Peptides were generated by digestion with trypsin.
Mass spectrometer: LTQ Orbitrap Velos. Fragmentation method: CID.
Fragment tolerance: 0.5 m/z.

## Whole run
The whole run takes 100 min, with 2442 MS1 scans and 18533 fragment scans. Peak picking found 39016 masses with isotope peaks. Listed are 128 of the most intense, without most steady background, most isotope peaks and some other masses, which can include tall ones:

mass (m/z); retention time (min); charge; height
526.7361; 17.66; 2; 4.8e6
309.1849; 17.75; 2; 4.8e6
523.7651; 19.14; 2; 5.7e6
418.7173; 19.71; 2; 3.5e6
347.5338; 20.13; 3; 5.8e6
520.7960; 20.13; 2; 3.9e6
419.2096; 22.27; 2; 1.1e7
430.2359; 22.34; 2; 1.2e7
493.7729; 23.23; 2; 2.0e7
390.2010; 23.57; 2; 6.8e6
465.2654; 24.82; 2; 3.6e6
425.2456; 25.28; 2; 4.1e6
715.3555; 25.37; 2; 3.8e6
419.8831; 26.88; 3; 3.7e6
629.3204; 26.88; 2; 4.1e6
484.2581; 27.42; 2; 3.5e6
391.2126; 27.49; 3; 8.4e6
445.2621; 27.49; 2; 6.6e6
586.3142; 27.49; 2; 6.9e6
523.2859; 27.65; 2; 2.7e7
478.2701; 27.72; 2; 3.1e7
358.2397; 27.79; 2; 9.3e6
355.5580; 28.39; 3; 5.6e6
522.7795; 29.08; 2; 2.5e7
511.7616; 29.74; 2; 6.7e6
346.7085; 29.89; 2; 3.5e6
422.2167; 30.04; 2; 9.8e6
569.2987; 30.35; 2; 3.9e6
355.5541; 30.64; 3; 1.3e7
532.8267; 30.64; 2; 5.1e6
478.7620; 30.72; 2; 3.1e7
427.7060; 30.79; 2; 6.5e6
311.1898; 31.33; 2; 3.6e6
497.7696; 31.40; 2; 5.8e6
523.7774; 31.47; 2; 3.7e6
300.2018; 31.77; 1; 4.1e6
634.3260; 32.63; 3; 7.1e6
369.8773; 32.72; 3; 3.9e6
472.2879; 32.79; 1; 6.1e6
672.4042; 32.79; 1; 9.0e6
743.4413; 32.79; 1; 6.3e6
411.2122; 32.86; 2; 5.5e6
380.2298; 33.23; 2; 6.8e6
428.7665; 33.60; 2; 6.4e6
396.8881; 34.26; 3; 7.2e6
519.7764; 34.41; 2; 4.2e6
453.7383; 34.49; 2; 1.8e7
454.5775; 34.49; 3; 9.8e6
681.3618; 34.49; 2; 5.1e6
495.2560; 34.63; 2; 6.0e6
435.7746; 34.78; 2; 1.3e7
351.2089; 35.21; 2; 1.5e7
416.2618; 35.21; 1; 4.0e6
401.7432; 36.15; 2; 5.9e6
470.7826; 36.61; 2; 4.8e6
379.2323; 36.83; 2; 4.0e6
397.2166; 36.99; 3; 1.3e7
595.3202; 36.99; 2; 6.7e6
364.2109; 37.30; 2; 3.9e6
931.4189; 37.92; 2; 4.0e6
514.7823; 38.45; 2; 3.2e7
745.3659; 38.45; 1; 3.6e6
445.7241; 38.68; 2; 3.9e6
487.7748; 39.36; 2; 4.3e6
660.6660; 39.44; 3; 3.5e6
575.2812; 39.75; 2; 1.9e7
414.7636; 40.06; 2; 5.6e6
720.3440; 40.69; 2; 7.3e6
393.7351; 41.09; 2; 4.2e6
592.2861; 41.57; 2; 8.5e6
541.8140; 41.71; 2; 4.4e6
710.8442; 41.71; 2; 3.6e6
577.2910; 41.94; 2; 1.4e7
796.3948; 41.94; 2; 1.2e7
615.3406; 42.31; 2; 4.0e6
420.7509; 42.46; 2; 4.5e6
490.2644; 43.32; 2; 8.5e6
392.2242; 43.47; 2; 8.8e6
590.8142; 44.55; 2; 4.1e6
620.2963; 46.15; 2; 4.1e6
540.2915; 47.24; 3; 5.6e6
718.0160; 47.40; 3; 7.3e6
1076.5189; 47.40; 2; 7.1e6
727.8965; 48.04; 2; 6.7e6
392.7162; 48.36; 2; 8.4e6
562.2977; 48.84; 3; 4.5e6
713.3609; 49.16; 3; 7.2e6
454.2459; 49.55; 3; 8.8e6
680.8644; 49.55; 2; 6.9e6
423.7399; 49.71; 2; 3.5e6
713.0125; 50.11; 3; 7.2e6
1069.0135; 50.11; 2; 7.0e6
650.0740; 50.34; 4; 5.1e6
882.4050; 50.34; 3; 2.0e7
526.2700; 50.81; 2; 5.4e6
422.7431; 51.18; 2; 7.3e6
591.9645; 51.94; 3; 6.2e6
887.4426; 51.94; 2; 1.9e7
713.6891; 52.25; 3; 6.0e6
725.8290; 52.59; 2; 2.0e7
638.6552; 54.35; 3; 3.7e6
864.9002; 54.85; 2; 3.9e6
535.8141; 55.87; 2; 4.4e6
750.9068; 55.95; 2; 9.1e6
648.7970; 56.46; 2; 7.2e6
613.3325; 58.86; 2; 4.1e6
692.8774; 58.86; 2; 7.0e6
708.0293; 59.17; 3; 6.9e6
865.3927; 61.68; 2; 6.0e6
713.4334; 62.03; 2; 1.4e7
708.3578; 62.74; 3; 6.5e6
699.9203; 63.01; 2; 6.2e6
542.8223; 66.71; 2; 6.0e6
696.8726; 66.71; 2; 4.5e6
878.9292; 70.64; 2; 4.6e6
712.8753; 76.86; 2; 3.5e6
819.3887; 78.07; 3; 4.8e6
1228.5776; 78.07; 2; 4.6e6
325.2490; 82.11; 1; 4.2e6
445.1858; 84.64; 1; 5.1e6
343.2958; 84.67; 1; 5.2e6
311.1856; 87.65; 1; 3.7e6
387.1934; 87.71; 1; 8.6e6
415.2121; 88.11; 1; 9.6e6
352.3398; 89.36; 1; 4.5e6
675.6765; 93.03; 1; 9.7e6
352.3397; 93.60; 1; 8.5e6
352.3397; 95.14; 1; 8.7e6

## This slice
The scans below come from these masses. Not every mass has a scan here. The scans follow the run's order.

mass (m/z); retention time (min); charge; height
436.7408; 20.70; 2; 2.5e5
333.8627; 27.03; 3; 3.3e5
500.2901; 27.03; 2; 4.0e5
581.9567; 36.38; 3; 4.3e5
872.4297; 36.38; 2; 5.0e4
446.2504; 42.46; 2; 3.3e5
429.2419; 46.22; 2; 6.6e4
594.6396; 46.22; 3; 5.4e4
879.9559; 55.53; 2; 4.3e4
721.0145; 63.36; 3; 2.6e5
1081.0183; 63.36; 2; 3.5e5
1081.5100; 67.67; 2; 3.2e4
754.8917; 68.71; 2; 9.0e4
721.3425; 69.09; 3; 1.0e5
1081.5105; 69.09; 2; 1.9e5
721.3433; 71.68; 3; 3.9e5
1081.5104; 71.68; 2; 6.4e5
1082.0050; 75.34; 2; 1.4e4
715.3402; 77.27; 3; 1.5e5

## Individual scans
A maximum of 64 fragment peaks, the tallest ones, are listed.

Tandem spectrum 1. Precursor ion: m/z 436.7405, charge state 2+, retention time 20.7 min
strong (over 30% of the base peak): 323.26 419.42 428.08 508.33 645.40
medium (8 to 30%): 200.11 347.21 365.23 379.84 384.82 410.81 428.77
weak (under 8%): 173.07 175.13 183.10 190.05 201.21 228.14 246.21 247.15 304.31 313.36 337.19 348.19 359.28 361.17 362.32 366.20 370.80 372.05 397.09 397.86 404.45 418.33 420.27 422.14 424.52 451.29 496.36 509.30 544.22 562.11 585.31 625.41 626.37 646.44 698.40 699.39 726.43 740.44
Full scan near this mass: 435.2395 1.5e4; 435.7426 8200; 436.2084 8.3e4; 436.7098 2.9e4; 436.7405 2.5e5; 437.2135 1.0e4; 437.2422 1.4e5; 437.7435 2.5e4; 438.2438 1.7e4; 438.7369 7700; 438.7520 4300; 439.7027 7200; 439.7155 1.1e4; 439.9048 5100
Fragment ions:
175.13  y1
451.29  y3
508.33  y4
645.40  y5
323.26  y5++
379.84  y6++
228.14  b2
365.23  b3
698.40  b6
347.21  b3-H2O
200.11  a2
428.08  parent-H2O++
366.20  b3 M+1
509.30  y4 M+1
646.44  y5 M+1
699.39  b6 M+1
Interpretation: NLHGYIR
Estimated confidence: fairly confident

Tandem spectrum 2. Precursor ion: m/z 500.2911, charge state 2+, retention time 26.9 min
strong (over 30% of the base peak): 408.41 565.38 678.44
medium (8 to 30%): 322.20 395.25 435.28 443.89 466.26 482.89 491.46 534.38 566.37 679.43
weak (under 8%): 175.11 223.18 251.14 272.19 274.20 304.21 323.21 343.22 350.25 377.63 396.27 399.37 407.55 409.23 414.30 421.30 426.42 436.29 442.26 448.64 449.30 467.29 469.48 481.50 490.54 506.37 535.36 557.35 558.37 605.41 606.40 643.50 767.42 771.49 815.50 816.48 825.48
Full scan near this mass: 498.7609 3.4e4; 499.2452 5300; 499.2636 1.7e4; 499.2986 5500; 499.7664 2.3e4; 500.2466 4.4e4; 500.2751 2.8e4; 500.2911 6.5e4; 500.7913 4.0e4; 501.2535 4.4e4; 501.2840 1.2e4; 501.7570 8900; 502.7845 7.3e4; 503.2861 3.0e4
Fragment ions:
175.11  y1
395.25  y3
466.26  y4
565.38  y5
678.44  y6
815.50  y7
408.41  y7++
443.89  y8++
322.20  b3
435.28  b4
534.38  b5
605.41  b6
825.48  b8
304.21  b3-H2O
491.46  parent-H2O++
396.27  y3 M+1
436.29  b4 M+1
467.29  y4 M+1
535.36  b5 M+1
566.37  y5 M+1
606.40  b6 M+1
679.43  y6 M+1
816.48  y7 M+1
Interpretation: LAHLVAGYR
Estimated confidence: confident

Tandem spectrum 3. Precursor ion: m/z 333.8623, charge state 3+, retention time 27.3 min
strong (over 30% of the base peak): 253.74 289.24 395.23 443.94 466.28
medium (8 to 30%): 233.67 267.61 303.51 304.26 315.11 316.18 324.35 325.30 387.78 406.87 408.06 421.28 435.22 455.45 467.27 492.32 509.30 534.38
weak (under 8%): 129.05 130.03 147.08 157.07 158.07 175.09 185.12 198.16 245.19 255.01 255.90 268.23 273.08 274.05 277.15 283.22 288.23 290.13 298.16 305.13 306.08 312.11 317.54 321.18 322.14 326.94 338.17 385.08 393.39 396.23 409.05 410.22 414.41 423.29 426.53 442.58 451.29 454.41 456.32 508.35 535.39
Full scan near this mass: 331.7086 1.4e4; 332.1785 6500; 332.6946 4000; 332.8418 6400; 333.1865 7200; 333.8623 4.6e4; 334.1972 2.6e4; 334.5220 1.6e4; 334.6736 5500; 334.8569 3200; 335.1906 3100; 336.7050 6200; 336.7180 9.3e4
The same neutral mass as scan 2, at another charge and at about the same time. Shared peaks include that scan's b3, b4, b5, y1, y3, y4 and y8++.
Fragment ions:
175.09  y1
338.17  y2
395.23  y3
466.28  y4
233.67  y4++
443.94  y8++
185.12  b2
322.14  b3
435.22  b4
534.38  b5
267.61  b5++
303.51  b6++
304.26  b3-H2O
396.23  y3 M+1
467.27  y4 M+1
535.39  b5 M+1
Interpretation: LAHLVAGYR
Estimated confidence: confident

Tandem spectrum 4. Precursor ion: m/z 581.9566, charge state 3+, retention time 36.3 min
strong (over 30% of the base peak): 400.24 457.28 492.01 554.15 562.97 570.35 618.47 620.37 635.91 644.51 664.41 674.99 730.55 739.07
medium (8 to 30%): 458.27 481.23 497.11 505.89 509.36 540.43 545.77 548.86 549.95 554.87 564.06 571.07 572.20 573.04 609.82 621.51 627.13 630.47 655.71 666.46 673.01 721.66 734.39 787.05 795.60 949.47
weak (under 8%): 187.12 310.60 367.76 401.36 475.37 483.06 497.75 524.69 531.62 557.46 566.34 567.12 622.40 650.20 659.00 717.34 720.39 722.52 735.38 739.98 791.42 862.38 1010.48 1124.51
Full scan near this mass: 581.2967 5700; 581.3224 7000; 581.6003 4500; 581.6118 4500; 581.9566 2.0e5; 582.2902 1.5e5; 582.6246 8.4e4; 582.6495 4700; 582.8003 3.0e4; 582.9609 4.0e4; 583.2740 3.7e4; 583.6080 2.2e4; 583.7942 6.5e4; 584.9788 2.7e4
Fragment ions:
400.24  y4
457.28  y5
620.37  y6
310.60  y6++
734.39  y7
618.47  y11++
674.99  y12++
739.07  y13++
795.60  y14++
509.36  b5
1010.48  b9
505.89  b9++
1124.51  b10
562.97  b10++
644.51  b11++
673.01  b12++
721.66  b13++
717.34  y7-NH3
401.36  y4 M+1
458.27  y5 M+1
621.51  y6 M+1
735.38  y7 M+1
Interpretation: GPIQLSHNYNYGPAGR
Estimated confidence: confident

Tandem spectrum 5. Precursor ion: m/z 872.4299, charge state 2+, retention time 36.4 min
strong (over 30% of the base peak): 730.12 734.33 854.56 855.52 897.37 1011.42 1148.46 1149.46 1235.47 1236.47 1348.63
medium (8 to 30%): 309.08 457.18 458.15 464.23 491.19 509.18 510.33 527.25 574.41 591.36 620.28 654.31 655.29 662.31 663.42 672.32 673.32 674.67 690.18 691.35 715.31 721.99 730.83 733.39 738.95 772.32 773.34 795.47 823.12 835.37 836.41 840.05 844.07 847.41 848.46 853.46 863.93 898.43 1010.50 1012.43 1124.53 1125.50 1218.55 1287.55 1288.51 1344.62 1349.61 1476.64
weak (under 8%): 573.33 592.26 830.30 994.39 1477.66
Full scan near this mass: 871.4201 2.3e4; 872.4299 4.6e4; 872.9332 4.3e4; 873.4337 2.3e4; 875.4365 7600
Same neutral mass as scan 4, at another charge and at about the same time. The peaks in common include that scan's b5, b9, b10, y5, y6, y7, y13++ and y14++.
Fragment ions:
457.18  y5
620.28  y6
734.33  y7
897.37  y8
1011.42  y9
1148.46  y10
1235.47  y11
1348.63  y12
1476.64  y13
738.95  y13++
795.47  y14++
844.07  y15++
509.18  b5
733.39  b7
847.41  b8
1010.50  b9
1124.53  b10
1287.55  b11
1344.62  b12
994.39  y9-NH3
491.19  b5-H2O
715.31  b7-H2O
830.30  b8-NH3
458.15  y5 M+1
510.33  b5 M+1
848.46  b8 M+1
898.43  y8 M+1
1012.43  y9 M+1
1149.46  y10 M+1
1236.47  y11 M+1
1288.51  b11 M+1
1349.61  y12 M+1
1477.66  y13 M+1
Interpretation: GPIQLSHNYNYGPAGR
Estimated confidence: confident

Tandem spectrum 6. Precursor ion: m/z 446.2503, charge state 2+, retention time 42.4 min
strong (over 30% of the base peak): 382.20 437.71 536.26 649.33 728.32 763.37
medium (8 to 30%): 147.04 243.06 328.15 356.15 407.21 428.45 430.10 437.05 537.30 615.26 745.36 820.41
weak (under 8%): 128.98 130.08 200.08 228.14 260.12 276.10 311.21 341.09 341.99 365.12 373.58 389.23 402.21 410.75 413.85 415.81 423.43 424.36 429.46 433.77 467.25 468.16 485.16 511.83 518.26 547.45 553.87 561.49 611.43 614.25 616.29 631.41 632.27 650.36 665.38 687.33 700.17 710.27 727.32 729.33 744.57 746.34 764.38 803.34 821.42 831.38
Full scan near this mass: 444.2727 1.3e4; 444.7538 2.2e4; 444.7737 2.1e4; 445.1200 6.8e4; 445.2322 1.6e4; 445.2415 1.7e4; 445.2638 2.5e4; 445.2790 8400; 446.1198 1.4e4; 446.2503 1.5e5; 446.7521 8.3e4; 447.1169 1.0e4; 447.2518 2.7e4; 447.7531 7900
Fragment ions:
147.04  y1
260.12  y2
407.21  y3
536.26  y4
649.33  y5
763.37  y6
382.20  y6++
820.41  y7
128.98  b2
243.06  b3
356.15  b4
485.16  b5
745.36  b7
389.23  y3-H2O
518.26  y4-H2O
631.41  y5-H2O
803.34  y7-NH3
467.25  b5-H2O
468.16  b5-NH3
614.25  b6-H2O
615.26  b6-NH3
727.32  b7-H2O
728.32  b7-NH3
328.15  a4
437.05  parent-H2O++
537.30  y4 M+1
616.29  b6-NH3 M+1
650.36  y5 M+1
729.33  b7-NH3 M+1
764.38  y6 M+1
821.42  y7 M+1
Interpretation: AGNIEFLK
Estimated confidence: confident

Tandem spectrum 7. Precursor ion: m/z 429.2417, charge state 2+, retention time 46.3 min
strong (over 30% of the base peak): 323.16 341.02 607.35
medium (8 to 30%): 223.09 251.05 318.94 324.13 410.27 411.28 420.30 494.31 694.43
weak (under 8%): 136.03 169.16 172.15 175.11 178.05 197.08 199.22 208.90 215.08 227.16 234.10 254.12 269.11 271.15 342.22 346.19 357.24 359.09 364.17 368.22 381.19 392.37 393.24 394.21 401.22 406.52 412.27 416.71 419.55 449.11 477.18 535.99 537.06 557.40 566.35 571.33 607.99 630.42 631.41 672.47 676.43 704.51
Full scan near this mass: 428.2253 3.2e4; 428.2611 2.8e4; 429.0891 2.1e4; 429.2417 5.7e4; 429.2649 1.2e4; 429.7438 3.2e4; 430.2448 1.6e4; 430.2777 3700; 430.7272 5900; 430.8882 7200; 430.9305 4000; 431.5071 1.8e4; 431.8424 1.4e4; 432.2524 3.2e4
Fragment ions:
381.19  y3
494.31  y4
607.35  y5
694.43  y6
251.05  b2
346.19  b3-H2O
223.09  a2
420.30  parent-H2O++
Interpretation: YSIIFSK
Estimated confidence: confident

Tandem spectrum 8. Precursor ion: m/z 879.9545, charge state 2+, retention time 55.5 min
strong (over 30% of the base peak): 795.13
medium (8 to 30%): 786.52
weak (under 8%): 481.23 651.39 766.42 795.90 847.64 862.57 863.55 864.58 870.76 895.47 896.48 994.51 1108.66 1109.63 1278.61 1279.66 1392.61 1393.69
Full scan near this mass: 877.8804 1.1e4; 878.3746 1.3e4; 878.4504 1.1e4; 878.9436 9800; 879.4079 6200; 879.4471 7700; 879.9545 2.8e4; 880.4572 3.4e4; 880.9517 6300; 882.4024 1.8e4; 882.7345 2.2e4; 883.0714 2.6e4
Fragment ions:
766.42  y7
895.47  y8
795.13  y15++
896.48  y8 M+1
Interpretation: AVPVNGLNVEDAVNYGK
Estimated confidence: confident

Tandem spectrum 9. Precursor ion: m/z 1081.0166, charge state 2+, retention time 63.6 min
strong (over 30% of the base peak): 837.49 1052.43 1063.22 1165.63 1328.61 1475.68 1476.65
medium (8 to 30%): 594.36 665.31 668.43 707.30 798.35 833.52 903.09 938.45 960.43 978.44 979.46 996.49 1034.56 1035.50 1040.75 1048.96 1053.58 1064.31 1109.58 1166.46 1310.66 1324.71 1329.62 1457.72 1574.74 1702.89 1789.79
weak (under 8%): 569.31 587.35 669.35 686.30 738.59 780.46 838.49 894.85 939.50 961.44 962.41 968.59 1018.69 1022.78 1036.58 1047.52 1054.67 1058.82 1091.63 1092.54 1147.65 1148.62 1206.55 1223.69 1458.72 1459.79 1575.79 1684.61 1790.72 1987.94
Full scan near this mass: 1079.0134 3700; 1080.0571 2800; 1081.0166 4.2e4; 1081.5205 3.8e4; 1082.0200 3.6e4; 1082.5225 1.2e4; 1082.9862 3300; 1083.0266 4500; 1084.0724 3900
Fragment ions:
594.36  y5
665.31  y6
780.46  y7
837.49  y8
938.45  y9
1052.43  y10
1165.63  y11
1328.61  y12
1475.68  y13
738.59  y13++
1574.74  y14
1702.89  y15
1789.79  y16
587.35  b6
686.30  b7
833.52  b8
996.49  b9
1109.58  b10
1223.69  b11
1324.71  b12
1034.56  y10-H2O
1147.65  y11-H2O
1148.62  y11-NH3
1310.66  y12-H2O
1457.72  y13-H2O
569.31  b6-H2O
668.43  b7-H2O
978.44  b9-H2O
1091.63  b10-H2O
1092.54  b10-NH3
1206.55  b11-NH3
968.59  a9
838.49  y8 M+1
939.50  y9 M+1
1053.58  y10 M+1
1166.46  y11 M+1
1329.62  y12 M+1
1476.65  y13 M+1
1575.79  y14 M+1
1790.72  y16 M+1
Interpretation: TNGVSQVFYLNTGDASNFAR
Estimated confidence: confident

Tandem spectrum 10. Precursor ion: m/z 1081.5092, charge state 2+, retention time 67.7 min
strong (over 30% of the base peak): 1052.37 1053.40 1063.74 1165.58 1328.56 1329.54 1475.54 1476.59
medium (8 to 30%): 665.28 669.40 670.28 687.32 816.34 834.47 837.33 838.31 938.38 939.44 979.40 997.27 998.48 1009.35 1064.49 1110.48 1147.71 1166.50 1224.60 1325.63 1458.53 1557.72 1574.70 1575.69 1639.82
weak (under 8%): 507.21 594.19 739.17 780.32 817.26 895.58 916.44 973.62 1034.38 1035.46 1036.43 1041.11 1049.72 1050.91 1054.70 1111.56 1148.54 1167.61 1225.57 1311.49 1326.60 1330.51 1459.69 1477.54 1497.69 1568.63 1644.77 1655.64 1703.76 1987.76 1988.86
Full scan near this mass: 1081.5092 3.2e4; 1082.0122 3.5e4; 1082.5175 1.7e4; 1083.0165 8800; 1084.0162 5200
Relative to scan 9, this peptide measures about 0.99 Da heavier. Shared peaks include scan 9's y7, y8, y9, y10, y11, y12, y13 and y14.
Fragment ions:
507.21  y4
594.19  y5
665.28  y6
780.32  y7
837.33  y8
938.38  y9
1052.37  y10
1165.58  y11
1328.56  y12
1475.54  y13
1574.70  y14
895.58  y16++
973.62  y18++
687.32  b7
834.47  b8
997.27  b9
1110.48  b10
1224.60  b11
1325.63  b12
1497.69  b14
1568.63  b15
1655.64  b16
1987.76  b19
1034.38  y10-H2O
1311.49  y12-NH3
1458.53  y13-NH3
1557.72  y14-NH3
669.40  b7-H2O
816.34  b8-H2O
979.40  b9-H2O
838.31  y8 M+1
939.44  y9 M+1
1053.40  y10 M+1
1111.56  b10 M+1
1166.50  y11 M+1
1225.57  b11 M+1
1326.60  b12 M+1
1329.54  y12 M+1
1459.69  y13-NH3 M+1
1476.59  y13 M+1
1575.69  y14 M+1
1988.86  b19 M+1
Interpretation: TN(deam)GVSQVFYLNTGDASNFAR
Estimated confidence: fairly confident
Also possible: TNGVSQ(deam)VFYLNTGDASNFAR [doubtful]

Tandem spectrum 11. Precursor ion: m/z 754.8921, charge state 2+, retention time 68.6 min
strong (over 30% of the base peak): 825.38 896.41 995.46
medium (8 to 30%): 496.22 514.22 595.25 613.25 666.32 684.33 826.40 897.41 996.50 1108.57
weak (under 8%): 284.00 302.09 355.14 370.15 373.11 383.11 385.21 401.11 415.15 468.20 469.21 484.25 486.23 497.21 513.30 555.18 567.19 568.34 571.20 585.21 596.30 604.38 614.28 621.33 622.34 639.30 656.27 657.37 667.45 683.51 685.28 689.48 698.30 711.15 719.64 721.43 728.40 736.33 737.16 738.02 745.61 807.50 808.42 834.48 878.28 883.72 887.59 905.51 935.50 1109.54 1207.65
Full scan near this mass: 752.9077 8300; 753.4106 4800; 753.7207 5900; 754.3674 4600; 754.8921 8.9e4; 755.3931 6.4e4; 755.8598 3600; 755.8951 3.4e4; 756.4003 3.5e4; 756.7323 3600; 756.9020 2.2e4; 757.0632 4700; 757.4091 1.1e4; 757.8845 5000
Fragment ions:
728.40  y7
825.38  y8
896.41  y9
995.46  y10
1108.57  y11
1207.65  y12
604.38  y12++
302.09  b3
401.11  b4
514.22  b5
613.25  b6
684.33  b7
996.50  b11
1109.54  b12
284.00  b3-H2O
383.11  b4-H2O
496.22  b5-H2O
595.25  b6-H2O
666.32  b7-H2O
834.48  b9-H2O
373.11  a4
486.23  a5
585.21  a6
656.27  a7
497.21  b5-H2O M+1
596.30  b6-H2O M+1
614.28  b6 M+1
667.45  b7-H2O M+1
685.28  b7 M+1
826.40  y8 M+1
897.41  y9 M+1
Interpretation: EGDVIVAPAGSIMHL
Estimated confidence: confident

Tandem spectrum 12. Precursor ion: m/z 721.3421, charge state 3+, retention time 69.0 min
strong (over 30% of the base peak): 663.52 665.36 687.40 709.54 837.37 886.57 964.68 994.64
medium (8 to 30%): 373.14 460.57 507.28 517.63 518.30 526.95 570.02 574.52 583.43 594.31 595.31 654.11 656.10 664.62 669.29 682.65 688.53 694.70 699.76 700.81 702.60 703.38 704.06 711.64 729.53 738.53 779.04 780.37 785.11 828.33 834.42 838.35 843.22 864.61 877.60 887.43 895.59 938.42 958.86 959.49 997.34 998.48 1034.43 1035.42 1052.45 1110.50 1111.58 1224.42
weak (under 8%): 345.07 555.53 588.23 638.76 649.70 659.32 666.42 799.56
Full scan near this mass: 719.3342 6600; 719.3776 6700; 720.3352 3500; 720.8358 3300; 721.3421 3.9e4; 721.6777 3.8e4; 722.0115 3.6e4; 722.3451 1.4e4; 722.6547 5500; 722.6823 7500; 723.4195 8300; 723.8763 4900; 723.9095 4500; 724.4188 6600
Same neutral mass as scan 10, in a different charge state. The peaks in common include scan 10's y4, y5, y6, y7, y8, y9, y10 and y16++.
Fragment ions:
507.28  y4
594.31  y5
665.36  y6
780.37  y7
837.37  y8
938.42  y9
1052.45  y10
526.95  y10++
583.43  y11++
738.53  y13++
895.59  y16++
373.14  b4
588.23  b6
687.40  b7
834.42  b8
1110.50  b10
663.52  b12++
785.11  b15++
828.33  b16++
958.86  b18++
994.64  b19++
886.57  y16-H2O++
964.68  y18-H2O++
669.29  b7-H2O
659.32  a7
595.31  y5 M+1
666.42  y6 M+1
688.53  b7 M+1
838.35  y8 M+1
1111.58  b10 M+1
Interpretation: TN(deam)GVSQVFYLNTGDASNFAR
Estimated confidence: fairly confident

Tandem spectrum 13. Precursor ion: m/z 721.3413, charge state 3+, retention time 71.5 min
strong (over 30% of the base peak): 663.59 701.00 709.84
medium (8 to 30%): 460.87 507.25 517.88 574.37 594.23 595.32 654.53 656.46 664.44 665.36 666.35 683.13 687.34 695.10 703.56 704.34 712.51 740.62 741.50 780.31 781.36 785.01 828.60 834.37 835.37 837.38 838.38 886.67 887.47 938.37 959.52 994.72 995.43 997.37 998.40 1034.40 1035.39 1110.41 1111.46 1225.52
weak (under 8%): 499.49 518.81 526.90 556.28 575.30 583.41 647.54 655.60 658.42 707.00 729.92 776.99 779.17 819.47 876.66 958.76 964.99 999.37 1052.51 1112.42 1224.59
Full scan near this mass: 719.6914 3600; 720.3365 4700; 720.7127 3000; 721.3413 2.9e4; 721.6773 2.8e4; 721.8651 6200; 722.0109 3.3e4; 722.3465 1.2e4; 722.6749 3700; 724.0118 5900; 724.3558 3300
Same neutral mass as scan 10, in a different charge state, but 4 min later. Recurring here: that scan's b11, y4, y5, y6, y7, y8, y9 and y10.
Fragment ions:
507.25  y4
594.23  y5
665.36  y6
780.31  y7
837.38  y8
938.37  y9
1052.51  y10
526.90  y10++
583.41  y11++
687.34  b7
834.37  b8
997.37  b9
1110.41  b10
1224.59  b11
663.59  b12++
785.01  b15++
828.60  b16++
994.72  b19++
1034.40  y10-H2O
1035.39  y10-NH3
574.37  y11-H2O++
595.32  y5 M+1
666.35  y6 M+1
781.36  y7 M+1
835.37  b8 M+1
838.38  y8 M+1
Interpretation: TN(deam)GVSQVFYLNTGDASNFAR
Estimated confidence: leaning
Also possible: TNGVSQ(deam)VFYLNTGDASNFAR [doubtful]

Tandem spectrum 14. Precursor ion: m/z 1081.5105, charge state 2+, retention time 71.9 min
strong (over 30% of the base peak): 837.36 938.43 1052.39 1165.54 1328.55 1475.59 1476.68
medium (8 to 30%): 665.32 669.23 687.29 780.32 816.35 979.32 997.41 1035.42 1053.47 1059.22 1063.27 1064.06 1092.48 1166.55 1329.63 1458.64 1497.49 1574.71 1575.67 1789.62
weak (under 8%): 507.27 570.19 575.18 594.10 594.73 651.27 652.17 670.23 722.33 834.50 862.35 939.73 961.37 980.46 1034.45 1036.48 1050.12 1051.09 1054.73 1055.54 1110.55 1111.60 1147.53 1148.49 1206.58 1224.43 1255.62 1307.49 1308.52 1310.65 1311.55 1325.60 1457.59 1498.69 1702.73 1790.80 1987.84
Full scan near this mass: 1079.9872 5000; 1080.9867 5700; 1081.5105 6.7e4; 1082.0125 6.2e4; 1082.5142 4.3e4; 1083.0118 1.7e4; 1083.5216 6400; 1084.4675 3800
The same neutral mass as scan 12, at another charge, but 3 min later. Shared peaks include scan 12's b8, b10, y4, y6, y7, y8, y9 and y10.
Fragment ions:
507.27  y4
665.32  y6
780.32  y7
837.36  y8
938.43  y9
1052.39  y10
1165.54  y11
1328.55  y12
1475.59  y13
1574.71  y14
1702.73  y15
1789.62  y16
687.29  b7
834.50  b8
997.41  b9
1110.55  b10
1224.43  b11
1325.60  b12
1497.49  b14
1987.84  b19
1034.45  y10-H2O
1035.42  y10-NH3
1147.53  y11-H2O
1148.49  y11-NH3
1310.65  y12-H2O
1457.59  y13-H2O
1458.64  y13-NH3
570.19  b6-H2O
669.23  b7-H2O
816.35  b8-H2O
979.32  b9-H2O
1092.48  b10-H2O
1206.58  b11-H2O
1307.49  b12-H2O
1308.52  b12-NH3
1036.48  y10-NH3 M+1
1053.47  y10 M+1
1111.60  b10 M+1
1166.55  y11 M+1
1329.63  y12 M+1
1476.68  y13 M+1
1498.69  b14 M+1
1575.67  y14 M+1
1790.80  y16 M+1
Interpretation: TN(deam)GVSQVFYLNTGDASNFAR
Estimated confidence: fairly confident

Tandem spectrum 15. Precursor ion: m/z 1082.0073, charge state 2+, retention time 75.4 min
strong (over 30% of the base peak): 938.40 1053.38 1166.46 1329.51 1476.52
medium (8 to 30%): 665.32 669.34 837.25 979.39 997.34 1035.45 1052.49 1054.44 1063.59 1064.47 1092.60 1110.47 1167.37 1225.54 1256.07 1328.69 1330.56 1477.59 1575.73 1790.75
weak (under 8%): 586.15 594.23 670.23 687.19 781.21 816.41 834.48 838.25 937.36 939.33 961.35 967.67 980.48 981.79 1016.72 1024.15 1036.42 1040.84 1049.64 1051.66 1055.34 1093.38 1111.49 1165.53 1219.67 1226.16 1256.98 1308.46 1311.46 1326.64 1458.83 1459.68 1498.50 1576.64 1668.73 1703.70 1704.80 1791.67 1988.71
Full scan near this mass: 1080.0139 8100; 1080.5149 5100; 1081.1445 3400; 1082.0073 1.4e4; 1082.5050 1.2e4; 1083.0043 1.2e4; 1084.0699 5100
Against scan 14, the neutral mass is about 0.99 Da heavier. The peaks in common include scan 14's b7, b9, b10, y6, y8 and y9.
Fragment ions:
594.23  y5
665.32  y6
837.25  y8
938.40  y9
1053.38  y10
1166.46  y11
1329.51  y12
1476.52  y13
1575.73  y14
1703.70  y15
1790.75  y16
687.19  b7
997.34  b9
1110.47  b10
1225.54  b11
1326.64  b12
1498.50  b14
1988.71  b19
1035.45  y10-H2O
1311.46  y12-H2O
669.34  b7-H2O
816.41  b8-H2O
979.39  b9-H2O
1092.60  b10-H2O
1308.46  b12-H2O
838.25  y8 M+1
939.33  y9 M+1
1054.44  y10 M+1
1111.49  b10 M+1
1167.37  y11 M+1
1330.56  y12 M+1
1477.59  y13 M+1
1576.64  y14 M+1
1704.80  y15 M+1
1791.67  y16 M+1
Interpretation: TN(deam)GVSQVFYLN(deam)TGDASNFAR
Estimated confidence: fairly confident

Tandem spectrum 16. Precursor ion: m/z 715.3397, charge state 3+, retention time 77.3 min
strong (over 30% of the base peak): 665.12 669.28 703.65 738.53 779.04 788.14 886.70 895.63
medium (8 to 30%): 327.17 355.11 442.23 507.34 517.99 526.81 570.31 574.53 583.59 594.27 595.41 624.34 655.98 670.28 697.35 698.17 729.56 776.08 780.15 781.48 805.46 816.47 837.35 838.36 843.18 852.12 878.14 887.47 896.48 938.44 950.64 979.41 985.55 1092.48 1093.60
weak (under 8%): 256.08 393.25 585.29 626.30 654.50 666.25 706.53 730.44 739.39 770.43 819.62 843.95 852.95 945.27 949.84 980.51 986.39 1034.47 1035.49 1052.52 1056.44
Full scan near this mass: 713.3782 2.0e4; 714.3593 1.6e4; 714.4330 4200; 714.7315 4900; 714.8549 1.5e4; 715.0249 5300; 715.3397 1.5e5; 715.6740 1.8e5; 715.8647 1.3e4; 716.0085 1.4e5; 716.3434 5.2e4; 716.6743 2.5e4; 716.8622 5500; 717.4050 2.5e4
Compared with scan 9, this peptide measures about 17.02 Da lighter. Shared peaks include that scan's y5, y8, y9, y10 and y13++. Moved by the same mass: scan 9's b6 to 570.31, b7 to 669.28, b8 to 816.47, b9 to 979.41, b10 to 1092.48.
Fragment ions:
393.25  y3
507.34  y4
594.27  y5
837.35  y8
938.44  y9
1052.52  y10
526.81  y10++
583.59  y11++
738.53  y13++
788.14  y14++
852.12  y15++
895.63  y16++
256.08  b3
355.11  b4
442.23  b5
570.31  b6
669.28  b7
816.47  b8
979.41  b9
1092.48  b10
654.50  b12++
776.08  b15++
819.62  b16++
949.84  b18++
985.55  b19++
1034.47  y10-H2O
779.04  y14-H2O++
327.17  a4
665.12  y12++ or y6
595.41  y5 M+1
670.28  b7 M+1
838.36  y8 M+1
980.51  b9 M+1
1093.60  b10 M+1
Interpretation: TN(-nh3)GVSQVFYLNTGDASNFAR
Estimated confidence: leaning
Also possible: TNGVSQ(-nh3)VFYLNTGDASNFAR [doubtful]

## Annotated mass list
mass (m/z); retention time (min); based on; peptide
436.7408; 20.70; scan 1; NLHGYIR
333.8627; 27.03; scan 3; LAHLVAGYR
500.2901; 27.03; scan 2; LAHLVAGYR
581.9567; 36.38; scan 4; GPIQLSHNYNYGPAGR
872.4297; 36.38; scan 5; GPIQLSHNYNYGPAGR
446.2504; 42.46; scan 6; AGNIEFLK
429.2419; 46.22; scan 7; YSIIFSK
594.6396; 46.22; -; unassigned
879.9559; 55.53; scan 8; AVPVNGLNVEDAVNYGK
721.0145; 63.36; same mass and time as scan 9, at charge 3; TNGVSQVFYLNTGDASNFAR
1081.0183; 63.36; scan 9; TNGVSQVFYLNTGDASNFAR
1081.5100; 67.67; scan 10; TN(deam)GVSQVFYLNTGDASNFAR (site uncertain)
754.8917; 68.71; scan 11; EGDVIVAPAGSIMHL
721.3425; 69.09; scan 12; TN(deam)GVSQVFYLNTGDASNFAR
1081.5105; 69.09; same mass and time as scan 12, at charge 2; TN(deam)GVSQVFYLNTGDASNFAR
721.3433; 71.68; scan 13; TN(deam)GVSQVFYLNTGDASNFAR (site uncertain)
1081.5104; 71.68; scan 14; TN(deam)GVSQVFYLNTGDASNFAR
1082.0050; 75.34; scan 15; TN(deam)GVSQVFYLN(deam)TGDASNFAR
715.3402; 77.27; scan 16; TN(-nh3)GVSQVFYLNTGDASNFAR (uncertain)